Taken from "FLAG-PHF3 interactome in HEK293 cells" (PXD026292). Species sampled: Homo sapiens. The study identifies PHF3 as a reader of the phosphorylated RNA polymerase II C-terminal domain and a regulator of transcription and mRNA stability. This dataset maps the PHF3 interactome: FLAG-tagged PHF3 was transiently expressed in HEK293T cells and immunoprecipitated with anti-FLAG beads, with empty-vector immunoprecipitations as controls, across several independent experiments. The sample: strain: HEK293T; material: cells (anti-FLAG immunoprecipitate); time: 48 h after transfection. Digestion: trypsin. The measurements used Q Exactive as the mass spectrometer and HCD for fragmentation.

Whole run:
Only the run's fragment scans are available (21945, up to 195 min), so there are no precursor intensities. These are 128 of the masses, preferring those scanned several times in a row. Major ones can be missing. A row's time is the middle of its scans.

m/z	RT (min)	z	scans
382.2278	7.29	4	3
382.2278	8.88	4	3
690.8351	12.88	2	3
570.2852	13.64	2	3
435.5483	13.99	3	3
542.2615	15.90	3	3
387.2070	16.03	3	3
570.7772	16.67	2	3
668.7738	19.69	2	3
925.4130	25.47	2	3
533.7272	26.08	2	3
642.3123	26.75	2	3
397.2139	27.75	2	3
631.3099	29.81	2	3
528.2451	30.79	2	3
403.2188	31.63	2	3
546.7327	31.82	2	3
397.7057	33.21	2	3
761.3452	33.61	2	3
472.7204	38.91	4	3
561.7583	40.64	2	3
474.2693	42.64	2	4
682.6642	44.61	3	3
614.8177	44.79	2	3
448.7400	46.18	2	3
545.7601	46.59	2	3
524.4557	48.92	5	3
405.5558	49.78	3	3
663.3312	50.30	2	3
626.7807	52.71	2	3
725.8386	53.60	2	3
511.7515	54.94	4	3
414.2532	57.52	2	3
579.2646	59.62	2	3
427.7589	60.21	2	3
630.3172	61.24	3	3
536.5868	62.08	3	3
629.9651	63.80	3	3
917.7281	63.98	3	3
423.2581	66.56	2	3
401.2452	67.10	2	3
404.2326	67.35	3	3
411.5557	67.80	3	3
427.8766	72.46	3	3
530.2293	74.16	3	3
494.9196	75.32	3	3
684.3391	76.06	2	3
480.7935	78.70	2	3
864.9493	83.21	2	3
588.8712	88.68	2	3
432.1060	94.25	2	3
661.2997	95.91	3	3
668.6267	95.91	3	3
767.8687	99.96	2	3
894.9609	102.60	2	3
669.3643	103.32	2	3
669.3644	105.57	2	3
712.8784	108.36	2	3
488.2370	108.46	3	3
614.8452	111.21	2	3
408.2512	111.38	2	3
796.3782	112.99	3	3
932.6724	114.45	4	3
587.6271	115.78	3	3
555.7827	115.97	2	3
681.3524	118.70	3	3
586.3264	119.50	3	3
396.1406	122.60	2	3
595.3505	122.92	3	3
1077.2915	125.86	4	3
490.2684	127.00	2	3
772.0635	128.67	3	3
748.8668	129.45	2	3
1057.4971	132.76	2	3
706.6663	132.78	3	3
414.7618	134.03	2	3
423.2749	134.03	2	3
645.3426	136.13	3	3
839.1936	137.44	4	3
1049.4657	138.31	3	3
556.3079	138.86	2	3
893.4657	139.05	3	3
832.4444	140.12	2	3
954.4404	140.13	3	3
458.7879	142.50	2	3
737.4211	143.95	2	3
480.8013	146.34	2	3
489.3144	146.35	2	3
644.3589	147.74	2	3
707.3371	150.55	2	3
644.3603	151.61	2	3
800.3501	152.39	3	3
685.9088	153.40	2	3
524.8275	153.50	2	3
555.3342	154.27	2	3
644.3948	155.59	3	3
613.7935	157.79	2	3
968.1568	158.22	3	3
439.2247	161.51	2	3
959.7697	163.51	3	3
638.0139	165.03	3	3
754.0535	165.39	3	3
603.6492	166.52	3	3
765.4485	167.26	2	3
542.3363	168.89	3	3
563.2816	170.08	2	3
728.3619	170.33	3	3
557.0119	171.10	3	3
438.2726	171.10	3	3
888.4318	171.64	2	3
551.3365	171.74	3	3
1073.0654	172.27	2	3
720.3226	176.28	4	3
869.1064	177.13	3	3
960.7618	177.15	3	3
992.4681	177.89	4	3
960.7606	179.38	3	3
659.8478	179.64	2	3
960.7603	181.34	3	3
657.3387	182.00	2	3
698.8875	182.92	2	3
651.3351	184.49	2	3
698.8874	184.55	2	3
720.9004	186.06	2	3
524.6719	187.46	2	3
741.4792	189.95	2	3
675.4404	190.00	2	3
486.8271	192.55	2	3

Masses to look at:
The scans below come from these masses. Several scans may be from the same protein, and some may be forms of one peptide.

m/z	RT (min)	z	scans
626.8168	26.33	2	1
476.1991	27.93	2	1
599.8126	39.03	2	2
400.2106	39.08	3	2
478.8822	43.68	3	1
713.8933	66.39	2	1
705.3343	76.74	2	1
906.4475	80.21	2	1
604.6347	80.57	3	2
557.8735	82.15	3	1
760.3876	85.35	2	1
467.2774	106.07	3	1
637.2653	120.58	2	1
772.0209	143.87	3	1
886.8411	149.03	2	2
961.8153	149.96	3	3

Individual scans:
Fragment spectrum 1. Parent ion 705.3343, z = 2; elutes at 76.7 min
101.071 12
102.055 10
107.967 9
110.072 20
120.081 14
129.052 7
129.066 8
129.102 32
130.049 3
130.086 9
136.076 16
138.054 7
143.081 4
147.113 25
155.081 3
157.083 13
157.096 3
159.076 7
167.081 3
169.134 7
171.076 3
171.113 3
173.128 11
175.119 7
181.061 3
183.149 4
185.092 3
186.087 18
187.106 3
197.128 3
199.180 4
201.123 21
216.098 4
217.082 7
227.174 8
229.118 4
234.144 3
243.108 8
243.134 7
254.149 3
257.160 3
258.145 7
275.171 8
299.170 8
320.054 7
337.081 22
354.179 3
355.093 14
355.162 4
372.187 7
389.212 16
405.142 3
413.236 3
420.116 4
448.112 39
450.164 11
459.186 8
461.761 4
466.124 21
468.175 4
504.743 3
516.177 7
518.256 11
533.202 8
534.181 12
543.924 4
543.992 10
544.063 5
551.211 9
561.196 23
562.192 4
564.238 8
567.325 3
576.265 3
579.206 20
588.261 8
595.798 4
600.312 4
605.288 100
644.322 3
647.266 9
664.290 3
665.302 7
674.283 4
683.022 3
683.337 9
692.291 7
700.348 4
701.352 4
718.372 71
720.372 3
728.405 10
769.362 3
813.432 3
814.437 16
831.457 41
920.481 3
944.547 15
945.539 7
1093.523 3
Fragment assignments: 101.071 Q immonium, 102.055 a1, 129.102 y1-H2O, 130.086 y1-NH3, 147.113 y1, 173.128 int. IS-CO, 186.087 int. GQ, 199.180 int. LL-CO, 201.123 int. IS, 217.082 int. SE, 227.174 int. LL, 243.108 int. NQ, 257.160 y2-H2O, 258.145 y2-NH3, 275.171 y2, 299.170 int. GQL, 320.054 b3-H2O, 337.081 int. C[Trioxidation]GQ, 372.187 y3-NH3, 389.212 y3, 448.112 b4-H2O, 450.164 int. C[Trioxidation]GQL, 459.186 int. SENQ, 466.124 b4, 518.256 y4, 551.211 a5, 561.196 b5-H2O, 579.206 b5, 588.261 y5-NH3, 605.288 y5, 674.283 b6-H2O, 692.291 b6, 701.352 y6-NH3, 718.372 y6, 814.437 y7-NH3, 831.457 y7, 944.547 y8
Ranked matches:
1) EC[Trioxidation]GQLLISENQK, probability 85%
Protein: PHD finger protein 6 (PHF6, Q8IWS0)

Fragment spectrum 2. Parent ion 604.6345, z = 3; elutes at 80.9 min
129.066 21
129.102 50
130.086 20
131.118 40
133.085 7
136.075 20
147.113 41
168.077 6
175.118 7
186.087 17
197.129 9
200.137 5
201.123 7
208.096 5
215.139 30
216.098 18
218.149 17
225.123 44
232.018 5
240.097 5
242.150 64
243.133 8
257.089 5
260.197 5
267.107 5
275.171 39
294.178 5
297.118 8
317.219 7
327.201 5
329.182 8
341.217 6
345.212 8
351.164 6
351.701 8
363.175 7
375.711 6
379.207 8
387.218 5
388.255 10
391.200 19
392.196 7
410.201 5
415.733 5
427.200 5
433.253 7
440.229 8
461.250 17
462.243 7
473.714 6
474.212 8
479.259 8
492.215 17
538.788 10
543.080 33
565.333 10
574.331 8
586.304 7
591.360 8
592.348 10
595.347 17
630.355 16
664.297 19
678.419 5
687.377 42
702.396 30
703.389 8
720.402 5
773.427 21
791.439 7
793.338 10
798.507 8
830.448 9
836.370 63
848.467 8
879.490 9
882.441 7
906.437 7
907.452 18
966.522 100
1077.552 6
Fragment assignments: 129.066 int. AG, 129.102 y1-H2O, 130.086 y1-NH3, 147.113 y1, 186.087 int. GQ, 200.137 y2-H2O, 201.123 y2-NH3, 215.139 a2, 218.149 y2, 225.123 b2-H2O, 242.150 int. IQ, 243.133 b2, 275.171 y3, 351.701 b6-H2O²⁺, 379.207 int. HIQ, 387.218 b7-H2O²⁺, 388.255 y4, 461.250 b4-H2O, 479.259 b4, 574.331 b5-H2O, 592.348 b5, 630.355 y6, 687.377 y7, 702.396 b6-H2O, 720.402 b6, 773.427 b7-H2O, 791.439 b7, 830.448 b8-H2O, 836.370 y8, 848.467 b8
Ranked matches:
1) EIVHIQAGQC[Methylthio]GNQIGAK, probability 50%
2) EIVHLQAGQC[Methylthio]GNQIGAK, probability 50%
Protein: Tubulin beta-4B chain (TUBB4B, P68371) (or a close relative)

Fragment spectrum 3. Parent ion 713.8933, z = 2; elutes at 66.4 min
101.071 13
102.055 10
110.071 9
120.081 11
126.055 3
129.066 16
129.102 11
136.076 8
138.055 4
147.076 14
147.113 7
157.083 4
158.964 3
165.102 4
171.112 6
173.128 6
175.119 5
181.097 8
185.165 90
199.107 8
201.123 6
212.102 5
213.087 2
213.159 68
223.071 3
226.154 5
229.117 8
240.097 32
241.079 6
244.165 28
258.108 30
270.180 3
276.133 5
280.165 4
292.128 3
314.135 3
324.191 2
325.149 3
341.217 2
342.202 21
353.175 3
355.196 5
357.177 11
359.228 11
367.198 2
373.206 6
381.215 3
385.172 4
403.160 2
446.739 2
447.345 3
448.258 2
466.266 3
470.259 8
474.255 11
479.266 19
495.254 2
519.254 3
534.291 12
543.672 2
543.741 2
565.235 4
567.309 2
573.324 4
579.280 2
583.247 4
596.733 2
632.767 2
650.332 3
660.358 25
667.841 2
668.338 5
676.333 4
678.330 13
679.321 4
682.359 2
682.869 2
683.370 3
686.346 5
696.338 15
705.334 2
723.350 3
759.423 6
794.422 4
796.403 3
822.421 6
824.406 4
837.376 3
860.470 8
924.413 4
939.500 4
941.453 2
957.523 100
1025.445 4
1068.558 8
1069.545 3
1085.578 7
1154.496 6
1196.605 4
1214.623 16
Fragment assignments: 101.071 Q immonium, 102.055 E immonium, 129.102 y1-H2O, 147.113 y1, 171.112 int. PT-CO, 173.128 int. TV-CO, 181.097 int. PT-H2O, 185.165 a2, 199.107 int. PT, 201.123 int. TV, 213.159 b2, 226.154 y2-H2O, 229.117 int. VE, 240.097 int. EQ-H2O, 244.165 y2, 258.108 int. EQ, 324.191 b3-H2O, 342.202 b3, 355.196 y3-H2O, 357.177 int. VEQ, 373.206 y3, 470.259 b4, 474.255 y4, 479.266 y9²⁺, 534.291 y10-H2O²⁺, 567.309 b5, 573.324 y5, 660.358 y6, 759.423 y7, 860.470 y8, 957.523 y9, 1068.558 y10-NH3, 1085.578 y10, 1196.605 y11-H2O, 1214.623 y11
Ranked matches:
1) IVEQPTVSVTEPK, probability 99%
Protein: DNA polymerase delta subunit 3 (POLD3, Q15054)

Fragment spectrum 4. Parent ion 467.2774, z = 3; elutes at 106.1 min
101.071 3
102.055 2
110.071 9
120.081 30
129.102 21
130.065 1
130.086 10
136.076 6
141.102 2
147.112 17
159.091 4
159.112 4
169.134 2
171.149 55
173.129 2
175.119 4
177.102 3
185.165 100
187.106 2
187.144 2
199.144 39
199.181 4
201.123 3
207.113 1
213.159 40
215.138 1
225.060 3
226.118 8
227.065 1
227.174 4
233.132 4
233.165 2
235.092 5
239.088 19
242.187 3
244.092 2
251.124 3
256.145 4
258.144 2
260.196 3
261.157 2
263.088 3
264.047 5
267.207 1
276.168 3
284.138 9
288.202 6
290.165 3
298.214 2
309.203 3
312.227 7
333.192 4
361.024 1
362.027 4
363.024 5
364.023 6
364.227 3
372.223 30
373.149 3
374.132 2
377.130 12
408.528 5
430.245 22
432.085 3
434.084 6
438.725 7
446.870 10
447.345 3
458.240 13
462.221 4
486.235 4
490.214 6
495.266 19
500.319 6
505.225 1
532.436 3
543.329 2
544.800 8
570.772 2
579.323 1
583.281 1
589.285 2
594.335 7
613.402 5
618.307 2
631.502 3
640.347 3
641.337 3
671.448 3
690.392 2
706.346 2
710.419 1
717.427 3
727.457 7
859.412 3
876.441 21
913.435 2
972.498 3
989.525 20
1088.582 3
Fragment assignments: 101.071 Q immonium, 129.102 y1-H2O, 130.086 y1-NH3, 147.112 y1, 171.149 int. VV-CO, 185.165 a2, 199.144 int. VV, 213.159 b2, 226.118 int. PQ, 235.092 int. LC[Methylthio]-CO, 242.187 int. LK, 258.144 y2-NH3, 263.088 int. LC[Methylthio], 264.047 int. C[Methylthio]N, 298.214 int. VVV, 312.227 b3, 364.227 y6²⁺, 372.223 y3, 377.130 int. LC[Methylthio]N, 438.725 y7²⁺, 490.214 int. LC[Methylthio]NL, 495.266 y8²⁺, 500.319 y4, 505.225 int. C[Methylthio]NLK, 544.800 y9²⁺, 594.335 y10²⁺, 613.402 y5, 710.419 y6-NH3, 859.412 y7-NH3, 876.441 y7, 972.498 y8-NH3, 989.525 y8
Ranked matches:
1) LVVVLC[Methylthio]NLKPQK, probability 99%
Protein: Tyrosine--tRNA ligase, cytoplasmic (YARS1, P54577)

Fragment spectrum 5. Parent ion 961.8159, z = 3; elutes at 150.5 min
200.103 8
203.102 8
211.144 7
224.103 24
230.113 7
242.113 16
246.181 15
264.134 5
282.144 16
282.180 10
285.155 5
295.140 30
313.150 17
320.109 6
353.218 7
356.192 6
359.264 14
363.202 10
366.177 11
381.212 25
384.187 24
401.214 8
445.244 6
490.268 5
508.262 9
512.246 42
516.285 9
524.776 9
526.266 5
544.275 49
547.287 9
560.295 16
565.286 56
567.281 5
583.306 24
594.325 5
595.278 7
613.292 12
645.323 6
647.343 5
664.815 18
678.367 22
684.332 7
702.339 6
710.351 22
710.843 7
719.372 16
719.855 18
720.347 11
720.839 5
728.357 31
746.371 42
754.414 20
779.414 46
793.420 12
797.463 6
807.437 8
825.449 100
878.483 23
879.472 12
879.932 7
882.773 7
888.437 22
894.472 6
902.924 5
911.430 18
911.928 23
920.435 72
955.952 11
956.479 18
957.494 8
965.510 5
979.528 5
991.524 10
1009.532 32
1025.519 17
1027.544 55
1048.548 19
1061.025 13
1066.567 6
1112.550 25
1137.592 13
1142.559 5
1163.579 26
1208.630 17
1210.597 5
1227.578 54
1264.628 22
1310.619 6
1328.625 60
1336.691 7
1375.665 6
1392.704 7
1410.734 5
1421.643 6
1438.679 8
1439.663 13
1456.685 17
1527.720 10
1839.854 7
Fragment assignments: nothing assigned
Ranked matches: not identified

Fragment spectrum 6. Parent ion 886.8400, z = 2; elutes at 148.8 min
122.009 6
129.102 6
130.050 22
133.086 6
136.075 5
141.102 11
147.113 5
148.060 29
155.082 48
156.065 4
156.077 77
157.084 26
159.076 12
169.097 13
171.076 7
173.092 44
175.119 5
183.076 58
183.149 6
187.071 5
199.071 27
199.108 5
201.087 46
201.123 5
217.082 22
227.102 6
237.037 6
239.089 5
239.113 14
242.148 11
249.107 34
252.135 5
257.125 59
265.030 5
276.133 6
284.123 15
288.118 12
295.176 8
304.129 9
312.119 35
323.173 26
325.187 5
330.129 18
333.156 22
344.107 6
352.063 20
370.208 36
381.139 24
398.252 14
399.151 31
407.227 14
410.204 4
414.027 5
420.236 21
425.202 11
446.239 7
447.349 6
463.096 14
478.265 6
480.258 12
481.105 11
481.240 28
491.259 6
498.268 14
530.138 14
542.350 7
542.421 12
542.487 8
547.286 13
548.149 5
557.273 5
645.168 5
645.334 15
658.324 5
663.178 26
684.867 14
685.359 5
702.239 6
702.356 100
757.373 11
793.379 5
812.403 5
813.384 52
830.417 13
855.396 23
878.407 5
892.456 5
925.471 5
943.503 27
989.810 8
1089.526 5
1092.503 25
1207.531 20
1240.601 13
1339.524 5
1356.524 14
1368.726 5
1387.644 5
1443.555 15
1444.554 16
Fragment assignments: 156.077 y1, 173.092 a2, 183.076 b2-H2O, 199.071 int. ES-H2O, 201.087 b2, 217.082 int. ES, 237.037 int. SC[Methylthio], 239.113 y2-H2O, 242.148 int. LQ, 257.125 y2, 265.030 int. C[Methylthio]D, 276.133 int. FQ, 288.118 int. AES, 312.119 b3-H2O, 330.129 b3, 333.156 int. QGF, 352.063 int. SC[Methylthio]D, 370.208 y3, 399.151 b4-H2O, 414.027 int. C[Methylthio]DC[Methylthio], 446.239 int. LQGF, 480.258 y4-H2O, 481.105 int. ESC[Methylthio]D, 481.240 y4-NH3, 498.268 y4, 548.149 b5-H2O, 645.334 y5, 663.178 b6-H2O, 702.356 y6, 812.403 y7-H2O, 813.384 y7-NH3, 830.417 y7, 943.503 y8, 1092.503 y9, 1207.531 y10, 1356.524 y11, 1443.555 y12, 1444.554 y12+i
Ranked matches:
1) EAESC[Methylthio]DC[Methylthio]LQGFQLTH, probability 99%
Protein: Tubulin beta-4B chain (TUBB4B, P68371) (or a close relative)

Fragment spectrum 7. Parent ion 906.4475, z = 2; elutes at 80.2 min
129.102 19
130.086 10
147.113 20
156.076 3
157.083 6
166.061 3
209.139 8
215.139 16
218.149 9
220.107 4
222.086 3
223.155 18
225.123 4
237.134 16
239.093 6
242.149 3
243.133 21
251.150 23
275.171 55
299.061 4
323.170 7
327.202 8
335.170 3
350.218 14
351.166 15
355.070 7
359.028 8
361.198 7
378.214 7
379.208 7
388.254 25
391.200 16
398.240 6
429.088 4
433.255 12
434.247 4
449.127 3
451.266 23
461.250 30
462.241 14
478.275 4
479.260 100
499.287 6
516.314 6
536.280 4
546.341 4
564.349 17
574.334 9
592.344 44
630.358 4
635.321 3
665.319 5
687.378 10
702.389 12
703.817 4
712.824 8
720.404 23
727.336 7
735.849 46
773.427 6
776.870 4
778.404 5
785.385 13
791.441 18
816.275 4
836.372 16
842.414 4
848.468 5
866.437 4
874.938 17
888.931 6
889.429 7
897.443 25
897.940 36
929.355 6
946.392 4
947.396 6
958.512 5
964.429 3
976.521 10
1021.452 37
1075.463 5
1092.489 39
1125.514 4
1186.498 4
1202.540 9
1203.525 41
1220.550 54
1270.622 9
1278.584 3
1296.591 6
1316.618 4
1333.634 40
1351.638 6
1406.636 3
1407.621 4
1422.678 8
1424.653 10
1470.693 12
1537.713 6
Fragment assignments: 129.102 y1-H2O, 130.086 y1-NH3, 147.113 y1, 209.139 int. VH-CO, 215.139 a2, 218.149 y2, 223.155 int. HI-CO, 225.123 b2-H2O, 237.134 int. VH, 242.149 int. IQ, 243.133 b2, 251.150 int. HI, 275.171 y3, 350.218 int. IVH, 379.208 int. HIQ, 388.254 y4, 449.127 int. QC[Methylthio]GN, 451.266 a4, 461.250 b4-H2O, 478.275 int. VHIQ, 479.260 b4, 499.287 y5-NH3, 516.314 y5, 564.349 a5, 574.334 b5-H2O, 592.344 b5, 630.358 y6, 687.378 y7, 702.389 b6-H2O, 703.817 b13-H2O²⁺, 712.824 b13²⁺, 720.404 b6, 727.336 y14-NH3²⁺, 735.849 y14²⁺, 773.427 b7-H2O, 776.870 y15-NH3²⁺, 785.385 y15²⁺, 791.441 b7, 836.372 y8, 848.468 b8, 897.443 parent-H2O²⁺, 897.940 parent-NH3²⁺, 947.396 y9-NH3, 958.512 b9-H2O, 964.429 y9, 976.521 b9, 1021.452 y10, 1075.463 y11-NH3, 1092.489 y11, 1125.514 b10, 1203.525 y12-NH3, 1220.550 y12, 1278.584 b12-H2O, 1296.591 b12, 1316.618 y13-NH3, 1333.634 y13, 1406.636 b13-H2O, 1407.621 b13-NH3, 1424.653 b13, 1470.693 y14, 1537.713 b14
Ranked matches:
1) EIVHIQAGQC[Methylthio]GNQIGAK, probability 50%
2) EIVHLQAGQC[Methylthio]GNQIGAK, probability 50%
Protein: Tubulin beta-4B chain (TUBB4B, P68371) (or a close relative)

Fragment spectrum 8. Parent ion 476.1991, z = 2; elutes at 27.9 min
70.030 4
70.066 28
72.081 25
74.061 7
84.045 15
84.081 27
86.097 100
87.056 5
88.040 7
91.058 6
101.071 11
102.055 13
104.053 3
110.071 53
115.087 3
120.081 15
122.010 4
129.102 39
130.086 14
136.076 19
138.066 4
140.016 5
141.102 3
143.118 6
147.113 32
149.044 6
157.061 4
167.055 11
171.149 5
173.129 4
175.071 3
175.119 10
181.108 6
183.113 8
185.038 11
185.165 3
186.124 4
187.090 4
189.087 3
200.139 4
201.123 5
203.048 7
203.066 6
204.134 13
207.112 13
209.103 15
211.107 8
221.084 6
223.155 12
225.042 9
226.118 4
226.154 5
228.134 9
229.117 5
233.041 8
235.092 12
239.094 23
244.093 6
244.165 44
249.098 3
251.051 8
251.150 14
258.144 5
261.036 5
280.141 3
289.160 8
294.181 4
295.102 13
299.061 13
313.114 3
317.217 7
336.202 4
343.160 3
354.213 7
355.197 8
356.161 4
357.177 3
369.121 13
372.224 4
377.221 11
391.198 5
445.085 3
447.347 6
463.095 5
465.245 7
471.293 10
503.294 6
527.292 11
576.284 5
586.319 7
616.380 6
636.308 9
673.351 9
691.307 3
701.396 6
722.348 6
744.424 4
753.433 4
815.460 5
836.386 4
Fragment assignments: 70.066 P immonium, 72.081 V immonium, 84.045 E-H2O immonium, 84.081 K-NH3 immonium, 88.040 D immonium, 101.071 Q immonium, 102.055 a1, 129.102 y1-H2O, 130.086 y1-NH3, 147.113 y1, 226.154 y2-H2O, 244.165 y2, 251.051 a2, 261.036 b2-H2O, 343.160 int. DVQ, 354.213 y3-H2O, 355.197 y3-NH3, 372.224 y3, 463.095 b4-H2O, 471.293 y4, 586.319 y5, 673.351 y6
Ranked matches:
1) EC[Methylthio]SDVQPK, probability 99%
Protein: NADH dehydrogenase [ubiquinone] 1 alpha subcomplex subunit 2 (NDUFA2, O43678)

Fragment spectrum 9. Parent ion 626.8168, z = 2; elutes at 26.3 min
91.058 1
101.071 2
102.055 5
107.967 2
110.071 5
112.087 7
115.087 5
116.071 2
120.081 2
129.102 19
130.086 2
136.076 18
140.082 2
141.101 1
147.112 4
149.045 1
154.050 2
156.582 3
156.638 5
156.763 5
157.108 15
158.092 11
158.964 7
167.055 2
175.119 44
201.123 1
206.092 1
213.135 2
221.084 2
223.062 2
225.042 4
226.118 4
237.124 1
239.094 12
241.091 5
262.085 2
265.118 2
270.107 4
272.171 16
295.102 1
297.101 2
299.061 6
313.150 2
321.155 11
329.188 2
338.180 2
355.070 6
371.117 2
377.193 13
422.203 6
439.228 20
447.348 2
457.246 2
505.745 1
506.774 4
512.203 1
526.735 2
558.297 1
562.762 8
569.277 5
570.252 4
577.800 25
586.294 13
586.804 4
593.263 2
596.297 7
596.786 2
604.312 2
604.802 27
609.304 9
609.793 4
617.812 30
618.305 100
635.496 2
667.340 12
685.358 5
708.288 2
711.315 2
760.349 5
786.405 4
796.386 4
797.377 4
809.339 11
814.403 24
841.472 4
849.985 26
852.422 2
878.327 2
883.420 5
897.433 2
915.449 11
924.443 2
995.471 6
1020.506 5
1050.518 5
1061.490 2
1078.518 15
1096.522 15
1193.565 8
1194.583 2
Fragment assignments: 101.071 Q immonium, 102.055 E immonium, 112.087 R-NH3 immonium, 136.076 Y immonium, 157.108 y1-H2O, 158.092 y1-NH3, 175.119 y1, 237.124 int. TY-CO, 265.118 int. TY, 321.155 y2-NH3, 329.188 b3, 338.180 y2, 422.203 y3-NH3, 439.228 y3, 457.246 b4, 558.297 a5, 586.294 b5, 617.812 parent-H2O²⁺, 618.305 parent-NH3²⁺, 667.340 y5, 685.358 b6, 786.405 a7, 796.386 y6, 797.377 b7-NH3, 814.403 b7, 897.433 b8-H2O, 915.449 b8, 924.443 y7, 995.471 y8, 1050.518 a9, 1061.490 b9-NH3, 1078.518 b9, 1096.522 y9
Ranked matches:
1) RTAQEVETYR, probability 99%
Protein: Probable ATP-dependent RNA helicase DDX5 (DDX5, P17844)

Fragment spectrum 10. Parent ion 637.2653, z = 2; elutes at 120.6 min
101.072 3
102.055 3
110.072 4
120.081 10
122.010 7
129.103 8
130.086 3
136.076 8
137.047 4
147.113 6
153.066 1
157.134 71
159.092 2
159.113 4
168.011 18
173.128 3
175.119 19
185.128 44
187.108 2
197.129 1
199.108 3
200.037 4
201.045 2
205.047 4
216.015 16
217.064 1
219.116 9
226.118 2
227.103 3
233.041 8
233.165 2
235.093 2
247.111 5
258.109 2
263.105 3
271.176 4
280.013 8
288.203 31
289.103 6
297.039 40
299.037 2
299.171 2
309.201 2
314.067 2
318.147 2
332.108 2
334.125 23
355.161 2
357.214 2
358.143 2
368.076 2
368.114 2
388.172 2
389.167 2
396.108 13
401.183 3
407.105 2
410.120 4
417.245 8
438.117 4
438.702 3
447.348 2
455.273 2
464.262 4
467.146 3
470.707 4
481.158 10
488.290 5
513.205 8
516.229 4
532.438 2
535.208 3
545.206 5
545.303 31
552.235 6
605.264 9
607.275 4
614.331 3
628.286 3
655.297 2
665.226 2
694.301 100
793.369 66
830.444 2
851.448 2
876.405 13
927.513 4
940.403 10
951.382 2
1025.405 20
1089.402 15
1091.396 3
Fragment assignments: 102.055 E immonium, 157.134 a2, 175.119 y1, 185.128 b2, 219.116 int. M[Oxidation]V-CO, 247.111 int. M[Oxidation]V, 258.109 int. GAE, 271.176 y2-NH3, 288.203 y2, 297.039 int. C[Methylthio]M[Oxidation], 334.125 b3, 396.108 int. C[Methylthio]M[Oxidation]V, 407.105 int. C[Methylthio]GAE, 410.120 int. LC[Methylthio]M[Oxidation], 417.245 y3, 470.707 y8²⁺, 481.158 b4, 513.205 y9-CH4SO²⁺, 516.229 b5-CH4SO, 545.206 y9²⁺, 545.303 y5, 605.264 parent-CH4SO²⁺, 665.226 b6-CH4SO, 694.301 y6, 793.369 y7, 876.405 y8-CH4SO, 940.403 y8, 1025.405 y9-CH4SO, 1089.402 y9
Ranked matches:
1) ALC[Methylthio]M[Oxidation]VC[Methylthio]GAEIR, probability 99%
Protein: Spindlin interactor and repressor of chromatin-binding protein (SPINDOC, Q9BUA3)

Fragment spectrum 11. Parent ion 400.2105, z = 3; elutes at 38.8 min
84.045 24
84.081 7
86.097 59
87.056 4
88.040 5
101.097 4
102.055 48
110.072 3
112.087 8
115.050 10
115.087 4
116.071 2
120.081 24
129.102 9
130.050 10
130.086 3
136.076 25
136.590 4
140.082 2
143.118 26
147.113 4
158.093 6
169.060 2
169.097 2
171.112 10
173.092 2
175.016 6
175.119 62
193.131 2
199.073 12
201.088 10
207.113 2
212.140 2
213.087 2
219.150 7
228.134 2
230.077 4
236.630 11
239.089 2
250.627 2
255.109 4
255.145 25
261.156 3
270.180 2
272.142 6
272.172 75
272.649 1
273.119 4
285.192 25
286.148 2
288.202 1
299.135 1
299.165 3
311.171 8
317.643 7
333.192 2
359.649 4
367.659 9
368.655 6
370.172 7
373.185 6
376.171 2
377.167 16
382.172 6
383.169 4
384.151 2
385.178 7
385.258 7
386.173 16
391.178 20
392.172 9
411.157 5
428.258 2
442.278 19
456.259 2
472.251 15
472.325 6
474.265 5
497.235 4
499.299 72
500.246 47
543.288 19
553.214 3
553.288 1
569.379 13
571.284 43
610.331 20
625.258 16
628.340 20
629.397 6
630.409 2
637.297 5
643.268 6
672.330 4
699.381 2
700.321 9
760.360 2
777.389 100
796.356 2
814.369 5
Fragment assignments: 84.045 E-H2O immonium, 86.097 L/I immonium, 87.056 int. GG-CO, 88.040 a1, 102.055 E immonium, 112.087 R-NH3 immonium, 115.050 int. GG, 136.590 y2²⁺, 143.118 int. VA-CO, 158.093 y1-NH3, 171.112 int. VA, 173.092 int. AE-CO, 175.119 y1, 193.131 y3²⁺, 201.088 int. AE, 228.134 int. GGL, 250.627 b4²⁺, 255.109 b2-NH3, 255.145 y2-NH3, 272.172 y2, 286.148 b5²⁺, 370.172 b7-H2O²⁺, 373.185 a3, 383.169 b3-H2O, 384.151 b3-NH3, 385.258 y3, 442.278 y4, 456.259 int. REVA, 472.251 a4, 499.299 y5, 500.246 b4, 543.288 a5, 571.284 b5, 610.331 y6-H2O, 628.340 y6, 672.330 a6, 699.381 y7, 700.321 b6, 796.356 b8-H2O, 814.369 b8
Ranked matches:
1) DREVAEGGLPR, probability 99%
Protein: Spindlin interactor and repressor of chromatin-binding protein (SPINDOC, Q9BUA3)

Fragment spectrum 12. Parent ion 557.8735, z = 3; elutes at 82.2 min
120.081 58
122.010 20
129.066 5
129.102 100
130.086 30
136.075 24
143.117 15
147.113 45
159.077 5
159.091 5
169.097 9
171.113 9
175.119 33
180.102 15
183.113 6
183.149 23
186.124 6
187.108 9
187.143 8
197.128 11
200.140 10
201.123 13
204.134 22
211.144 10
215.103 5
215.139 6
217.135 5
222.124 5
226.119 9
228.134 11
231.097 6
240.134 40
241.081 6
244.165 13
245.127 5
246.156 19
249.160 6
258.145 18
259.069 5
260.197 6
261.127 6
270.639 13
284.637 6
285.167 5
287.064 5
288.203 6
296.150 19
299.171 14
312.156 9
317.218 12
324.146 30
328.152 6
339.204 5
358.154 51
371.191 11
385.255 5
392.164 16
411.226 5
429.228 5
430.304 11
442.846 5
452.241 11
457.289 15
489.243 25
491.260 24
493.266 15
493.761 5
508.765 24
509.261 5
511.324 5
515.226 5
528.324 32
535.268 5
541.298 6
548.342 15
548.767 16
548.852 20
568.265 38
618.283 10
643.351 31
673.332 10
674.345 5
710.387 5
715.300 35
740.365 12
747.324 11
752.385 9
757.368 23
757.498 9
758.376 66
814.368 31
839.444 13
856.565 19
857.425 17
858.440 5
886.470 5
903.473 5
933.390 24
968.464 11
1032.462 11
Fragment assignments: 120.081 F immonium, 122.010 a1, 175.119 y1, 245.127 y4²⁺, 246.156 y2, 489.243 y4, 618.283 y5, 747.324 y6, 933.390 y8, 1032.462 y9
Ranked matches:
1) C[Methylthio]GFC[Methylthio]HVGEEENEAR, probability 90%
Protein: PHD finger protein 6 (PHF6, Q8IWS0)

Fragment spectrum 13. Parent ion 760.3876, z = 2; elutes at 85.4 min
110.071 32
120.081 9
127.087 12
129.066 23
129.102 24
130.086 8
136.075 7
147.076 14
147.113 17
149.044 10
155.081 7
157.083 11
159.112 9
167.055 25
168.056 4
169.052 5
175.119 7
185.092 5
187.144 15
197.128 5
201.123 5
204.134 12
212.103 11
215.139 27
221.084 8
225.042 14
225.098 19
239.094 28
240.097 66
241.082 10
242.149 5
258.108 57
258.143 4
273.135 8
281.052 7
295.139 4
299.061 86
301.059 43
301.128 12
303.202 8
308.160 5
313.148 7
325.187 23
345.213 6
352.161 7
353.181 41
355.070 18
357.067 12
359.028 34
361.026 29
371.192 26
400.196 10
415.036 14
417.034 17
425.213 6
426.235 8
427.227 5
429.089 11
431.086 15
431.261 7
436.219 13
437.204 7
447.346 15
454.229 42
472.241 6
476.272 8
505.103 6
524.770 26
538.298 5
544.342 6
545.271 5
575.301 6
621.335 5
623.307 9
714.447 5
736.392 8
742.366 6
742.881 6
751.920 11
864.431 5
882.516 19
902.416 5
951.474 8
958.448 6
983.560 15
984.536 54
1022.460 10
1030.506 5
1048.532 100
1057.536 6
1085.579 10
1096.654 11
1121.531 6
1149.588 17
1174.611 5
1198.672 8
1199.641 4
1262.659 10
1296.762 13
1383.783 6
Fragment assignments: nothing assigned
Ranked matches: unassigned

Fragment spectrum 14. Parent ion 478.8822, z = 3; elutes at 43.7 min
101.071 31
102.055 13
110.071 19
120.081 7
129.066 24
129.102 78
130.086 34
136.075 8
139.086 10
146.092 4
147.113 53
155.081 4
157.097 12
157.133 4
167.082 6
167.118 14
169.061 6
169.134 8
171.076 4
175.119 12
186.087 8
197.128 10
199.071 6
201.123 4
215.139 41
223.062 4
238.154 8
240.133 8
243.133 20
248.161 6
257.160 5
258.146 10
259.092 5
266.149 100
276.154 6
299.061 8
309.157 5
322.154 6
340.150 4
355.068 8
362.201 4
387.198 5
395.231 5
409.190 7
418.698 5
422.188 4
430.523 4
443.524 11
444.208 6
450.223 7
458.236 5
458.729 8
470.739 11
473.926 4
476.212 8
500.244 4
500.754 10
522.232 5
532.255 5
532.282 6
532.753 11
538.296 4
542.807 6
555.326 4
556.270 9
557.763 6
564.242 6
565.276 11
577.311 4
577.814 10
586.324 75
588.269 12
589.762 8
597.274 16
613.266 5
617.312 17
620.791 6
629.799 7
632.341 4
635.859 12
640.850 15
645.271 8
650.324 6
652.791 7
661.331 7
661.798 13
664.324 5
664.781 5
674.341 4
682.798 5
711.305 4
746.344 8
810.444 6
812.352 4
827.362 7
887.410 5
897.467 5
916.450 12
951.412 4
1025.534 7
Fragment assignments: 101.071 a2, 102.055 E immonium, 110.071 H immonium, 120.081 F immonium, 129.066 b2, 129.102 y1-H2O, 130.086 y1-NH3, 147.113 y1, 258.146 y2-H2O, 276.154 y2, 309.157 y5²⁺, 450.223 y8-NH3²⁺, 458.729 y8²⁺, 500.244 y9-CH4SO²⁺, 532.255 y9²⁺, 557.763 y10-CH4SO²⁺, 589.762 y10²⁺, 617.312 y5, 645.271 y11-NH3²⁺, 746.344 y6, 916.450 y8
Ranked matches:
1) AGQDM[Oxidation]GLEHGFEK, probability 99%
Protein: M-phase phosphoprotein 8 (MPHOSPH8, Q99549)

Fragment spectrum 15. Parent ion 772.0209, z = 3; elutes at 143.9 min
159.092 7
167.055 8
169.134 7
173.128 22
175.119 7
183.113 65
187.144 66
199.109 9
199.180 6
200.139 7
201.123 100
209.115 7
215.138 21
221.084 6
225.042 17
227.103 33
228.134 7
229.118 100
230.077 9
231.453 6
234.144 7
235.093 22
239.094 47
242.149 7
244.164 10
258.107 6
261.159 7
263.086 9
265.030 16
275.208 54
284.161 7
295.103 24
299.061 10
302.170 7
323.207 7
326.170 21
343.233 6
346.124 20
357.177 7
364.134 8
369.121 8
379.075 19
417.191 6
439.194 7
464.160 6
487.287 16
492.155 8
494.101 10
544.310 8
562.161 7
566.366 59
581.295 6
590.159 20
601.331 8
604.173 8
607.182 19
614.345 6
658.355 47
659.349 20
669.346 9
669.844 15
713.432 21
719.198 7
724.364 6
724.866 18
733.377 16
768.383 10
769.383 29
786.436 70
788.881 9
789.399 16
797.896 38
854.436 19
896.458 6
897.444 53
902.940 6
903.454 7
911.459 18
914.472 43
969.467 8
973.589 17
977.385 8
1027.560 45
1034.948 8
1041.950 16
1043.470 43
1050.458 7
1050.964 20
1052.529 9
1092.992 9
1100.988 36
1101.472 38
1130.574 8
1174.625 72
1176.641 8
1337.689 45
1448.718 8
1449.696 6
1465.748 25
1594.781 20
Fragment assignments: 200.139 int. NL-CO, 201.123 a2, 228.134 int. NL, 229.118 b2, 230.077 int. DN, 242.149 int. IQ, 258.107 int. EQ, 261.159 int. FI, 265.030 int. DC[Methylthio], 275.208 y2, 357.177 int. NLE, 379.075 int. C[Methylthio]DN, 487.287 y4, 492.155 int. C[Methylthio]DNL, 494.101 int. DC[Methylthio]DN, 544.310 y5, 590.159 b5-NH3, 601.331 y6, 607.182 b5, 658.355 y7, 669.346 y12²⁺, 724.364 y13-H2O²⁺, 724.866 y13-NH3²⁺, 733.377 y13²⁺, 769.383 y8-NH3, 797.896 y14²⁺, 854.436 y15²⁺, 896.458 y9-H2O, 897.444 y9-NH3, 902.940 y16-NH3²⁺, 911.459 y16²⁺, 914.472 y9, 1027.560 y10, 1034.948 y18-NH3²⁺, 1043.470 y18²⁺, 1100.988 y19²⁺, 1174.625 y11, 1337.689 y12, 1448.718 y13-NH3, 1465.748 y13, 1594.781 y14
Ranked matches:
1) IDC[Methylthio]DNLEQYFIQQGGGPDKK, probability 99%
Protein: ATP-dependent RNA helicase DDX1 (DDX1, Q92499)

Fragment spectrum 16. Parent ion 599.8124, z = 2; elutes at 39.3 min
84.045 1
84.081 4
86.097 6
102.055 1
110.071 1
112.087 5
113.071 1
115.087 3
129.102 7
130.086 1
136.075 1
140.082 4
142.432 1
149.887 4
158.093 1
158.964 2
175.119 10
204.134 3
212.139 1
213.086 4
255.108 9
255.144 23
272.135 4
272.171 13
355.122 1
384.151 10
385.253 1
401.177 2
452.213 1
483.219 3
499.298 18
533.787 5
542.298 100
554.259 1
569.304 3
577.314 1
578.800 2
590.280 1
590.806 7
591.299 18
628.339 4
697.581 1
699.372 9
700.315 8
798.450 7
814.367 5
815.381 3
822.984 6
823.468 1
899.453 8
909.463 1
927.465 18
The same neutral mass as scan 11, in a different charge state and at about the same time. Recurring here: that scan's b8, y1, y2, y3, y5, y6 and y7.
Fragment assignments: 84.045 E-H2O immonium, 86.097 L/I immonium, 102.055 E immonium, 112.087 R-NH3 immonium, 158.093 y1-NH3, 175.119 y1, 255.108 b2-NH3, 255.144 y2-NH3, 272.135 b2, 272.171 y2, 384.151 b3-NH3, 385.253 y3, 401.177 b3, 483.219 b4-NH3, 499.298 y5, 533.787 y10-NH3²⁺, 542.298 y10²⁺, 554.259 b5-NH3, 590.806 parent-H2O²⁺, 591.299 parent-NH3²⁺, 628.339 y6, 699.372 y7, 798.450 y8, 814.367 b8
Ranked matches:
1) DREVAEGGLPR, probability 99%
Protein: Spindlin interactor and repressor of chromatin-binding protein (SPINDOC, Q9BUA3)

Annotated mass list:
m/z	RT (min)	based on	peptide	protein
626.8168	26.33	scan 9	RTAQEVETYR	DDX5
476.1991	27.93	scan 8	EC[Methylthio]SDVQPK	NDUFA2
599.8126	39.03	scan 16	DREVAEGGLPR	SPINDOC
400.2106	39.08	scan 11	DREVAEGGLPR	SPINDOC
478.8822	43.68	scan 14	AGQDM[Oxidation]GLEHGFEK	MPHOSPH8
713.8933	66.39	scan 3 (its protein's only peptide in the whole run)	IVEQPTVSVTEPK	POLD3 (rests on one peptide)
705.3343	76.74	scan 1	EC[Trioxidation]GQLLISENQK	PHF6
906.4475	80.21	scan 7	EIVHIQAGQC[Methylthio]GNQIGAK (I or L uncertain)	TUBB4B (or a close relative)
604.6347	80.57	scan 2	EIVHIQAGQC[Methylthio]GNQIGAK (I or L uncertain)	TUBB4B (or a close relative)
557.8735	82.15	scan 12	C[Methylthio]GFC[Methylthio]HVGEEENEAR	PHF6
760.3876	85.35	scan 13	unlabelled	-
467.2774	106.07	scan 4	LVVVLC[Methylthio]NLKPQK	YARS1
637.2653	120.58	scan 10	ALC[Methylthio]M[Oxidation]VC[Methylthio]GAEIR	SPINDOC
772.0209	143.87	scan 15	IDC[Methylthio]DNLEQYFIQQGGGPDKK	DDX1
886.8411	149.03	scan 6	EAESC[Methylthio]DC[Methylthio]LQGFQLTH	TUBB4B (or a close relative)
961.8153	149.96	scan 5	unlabelled	-

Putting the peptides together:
- Scans 1 and 12: 2 peptides of PHD finger protein 6 (PHF6, Q8IWS0). These scans cover residues 27-38 and 212-225 of its 365 residues.
- Scans 2, 6 and 7: 2 peptides of Tubulin beta-4B chain (TUBB4B, P68371). These scans cover residues 3-19 and 123-137 of its 445 residues. Each could also come from a close relative.
- Scans 10, 11 and 16: 2 peptides of Spindlin interactor and repressor of chromatin-binding protein (SPINDOC, Q9BUA3). These scans cover residues 89-99 and 295-305 of its 381 residues.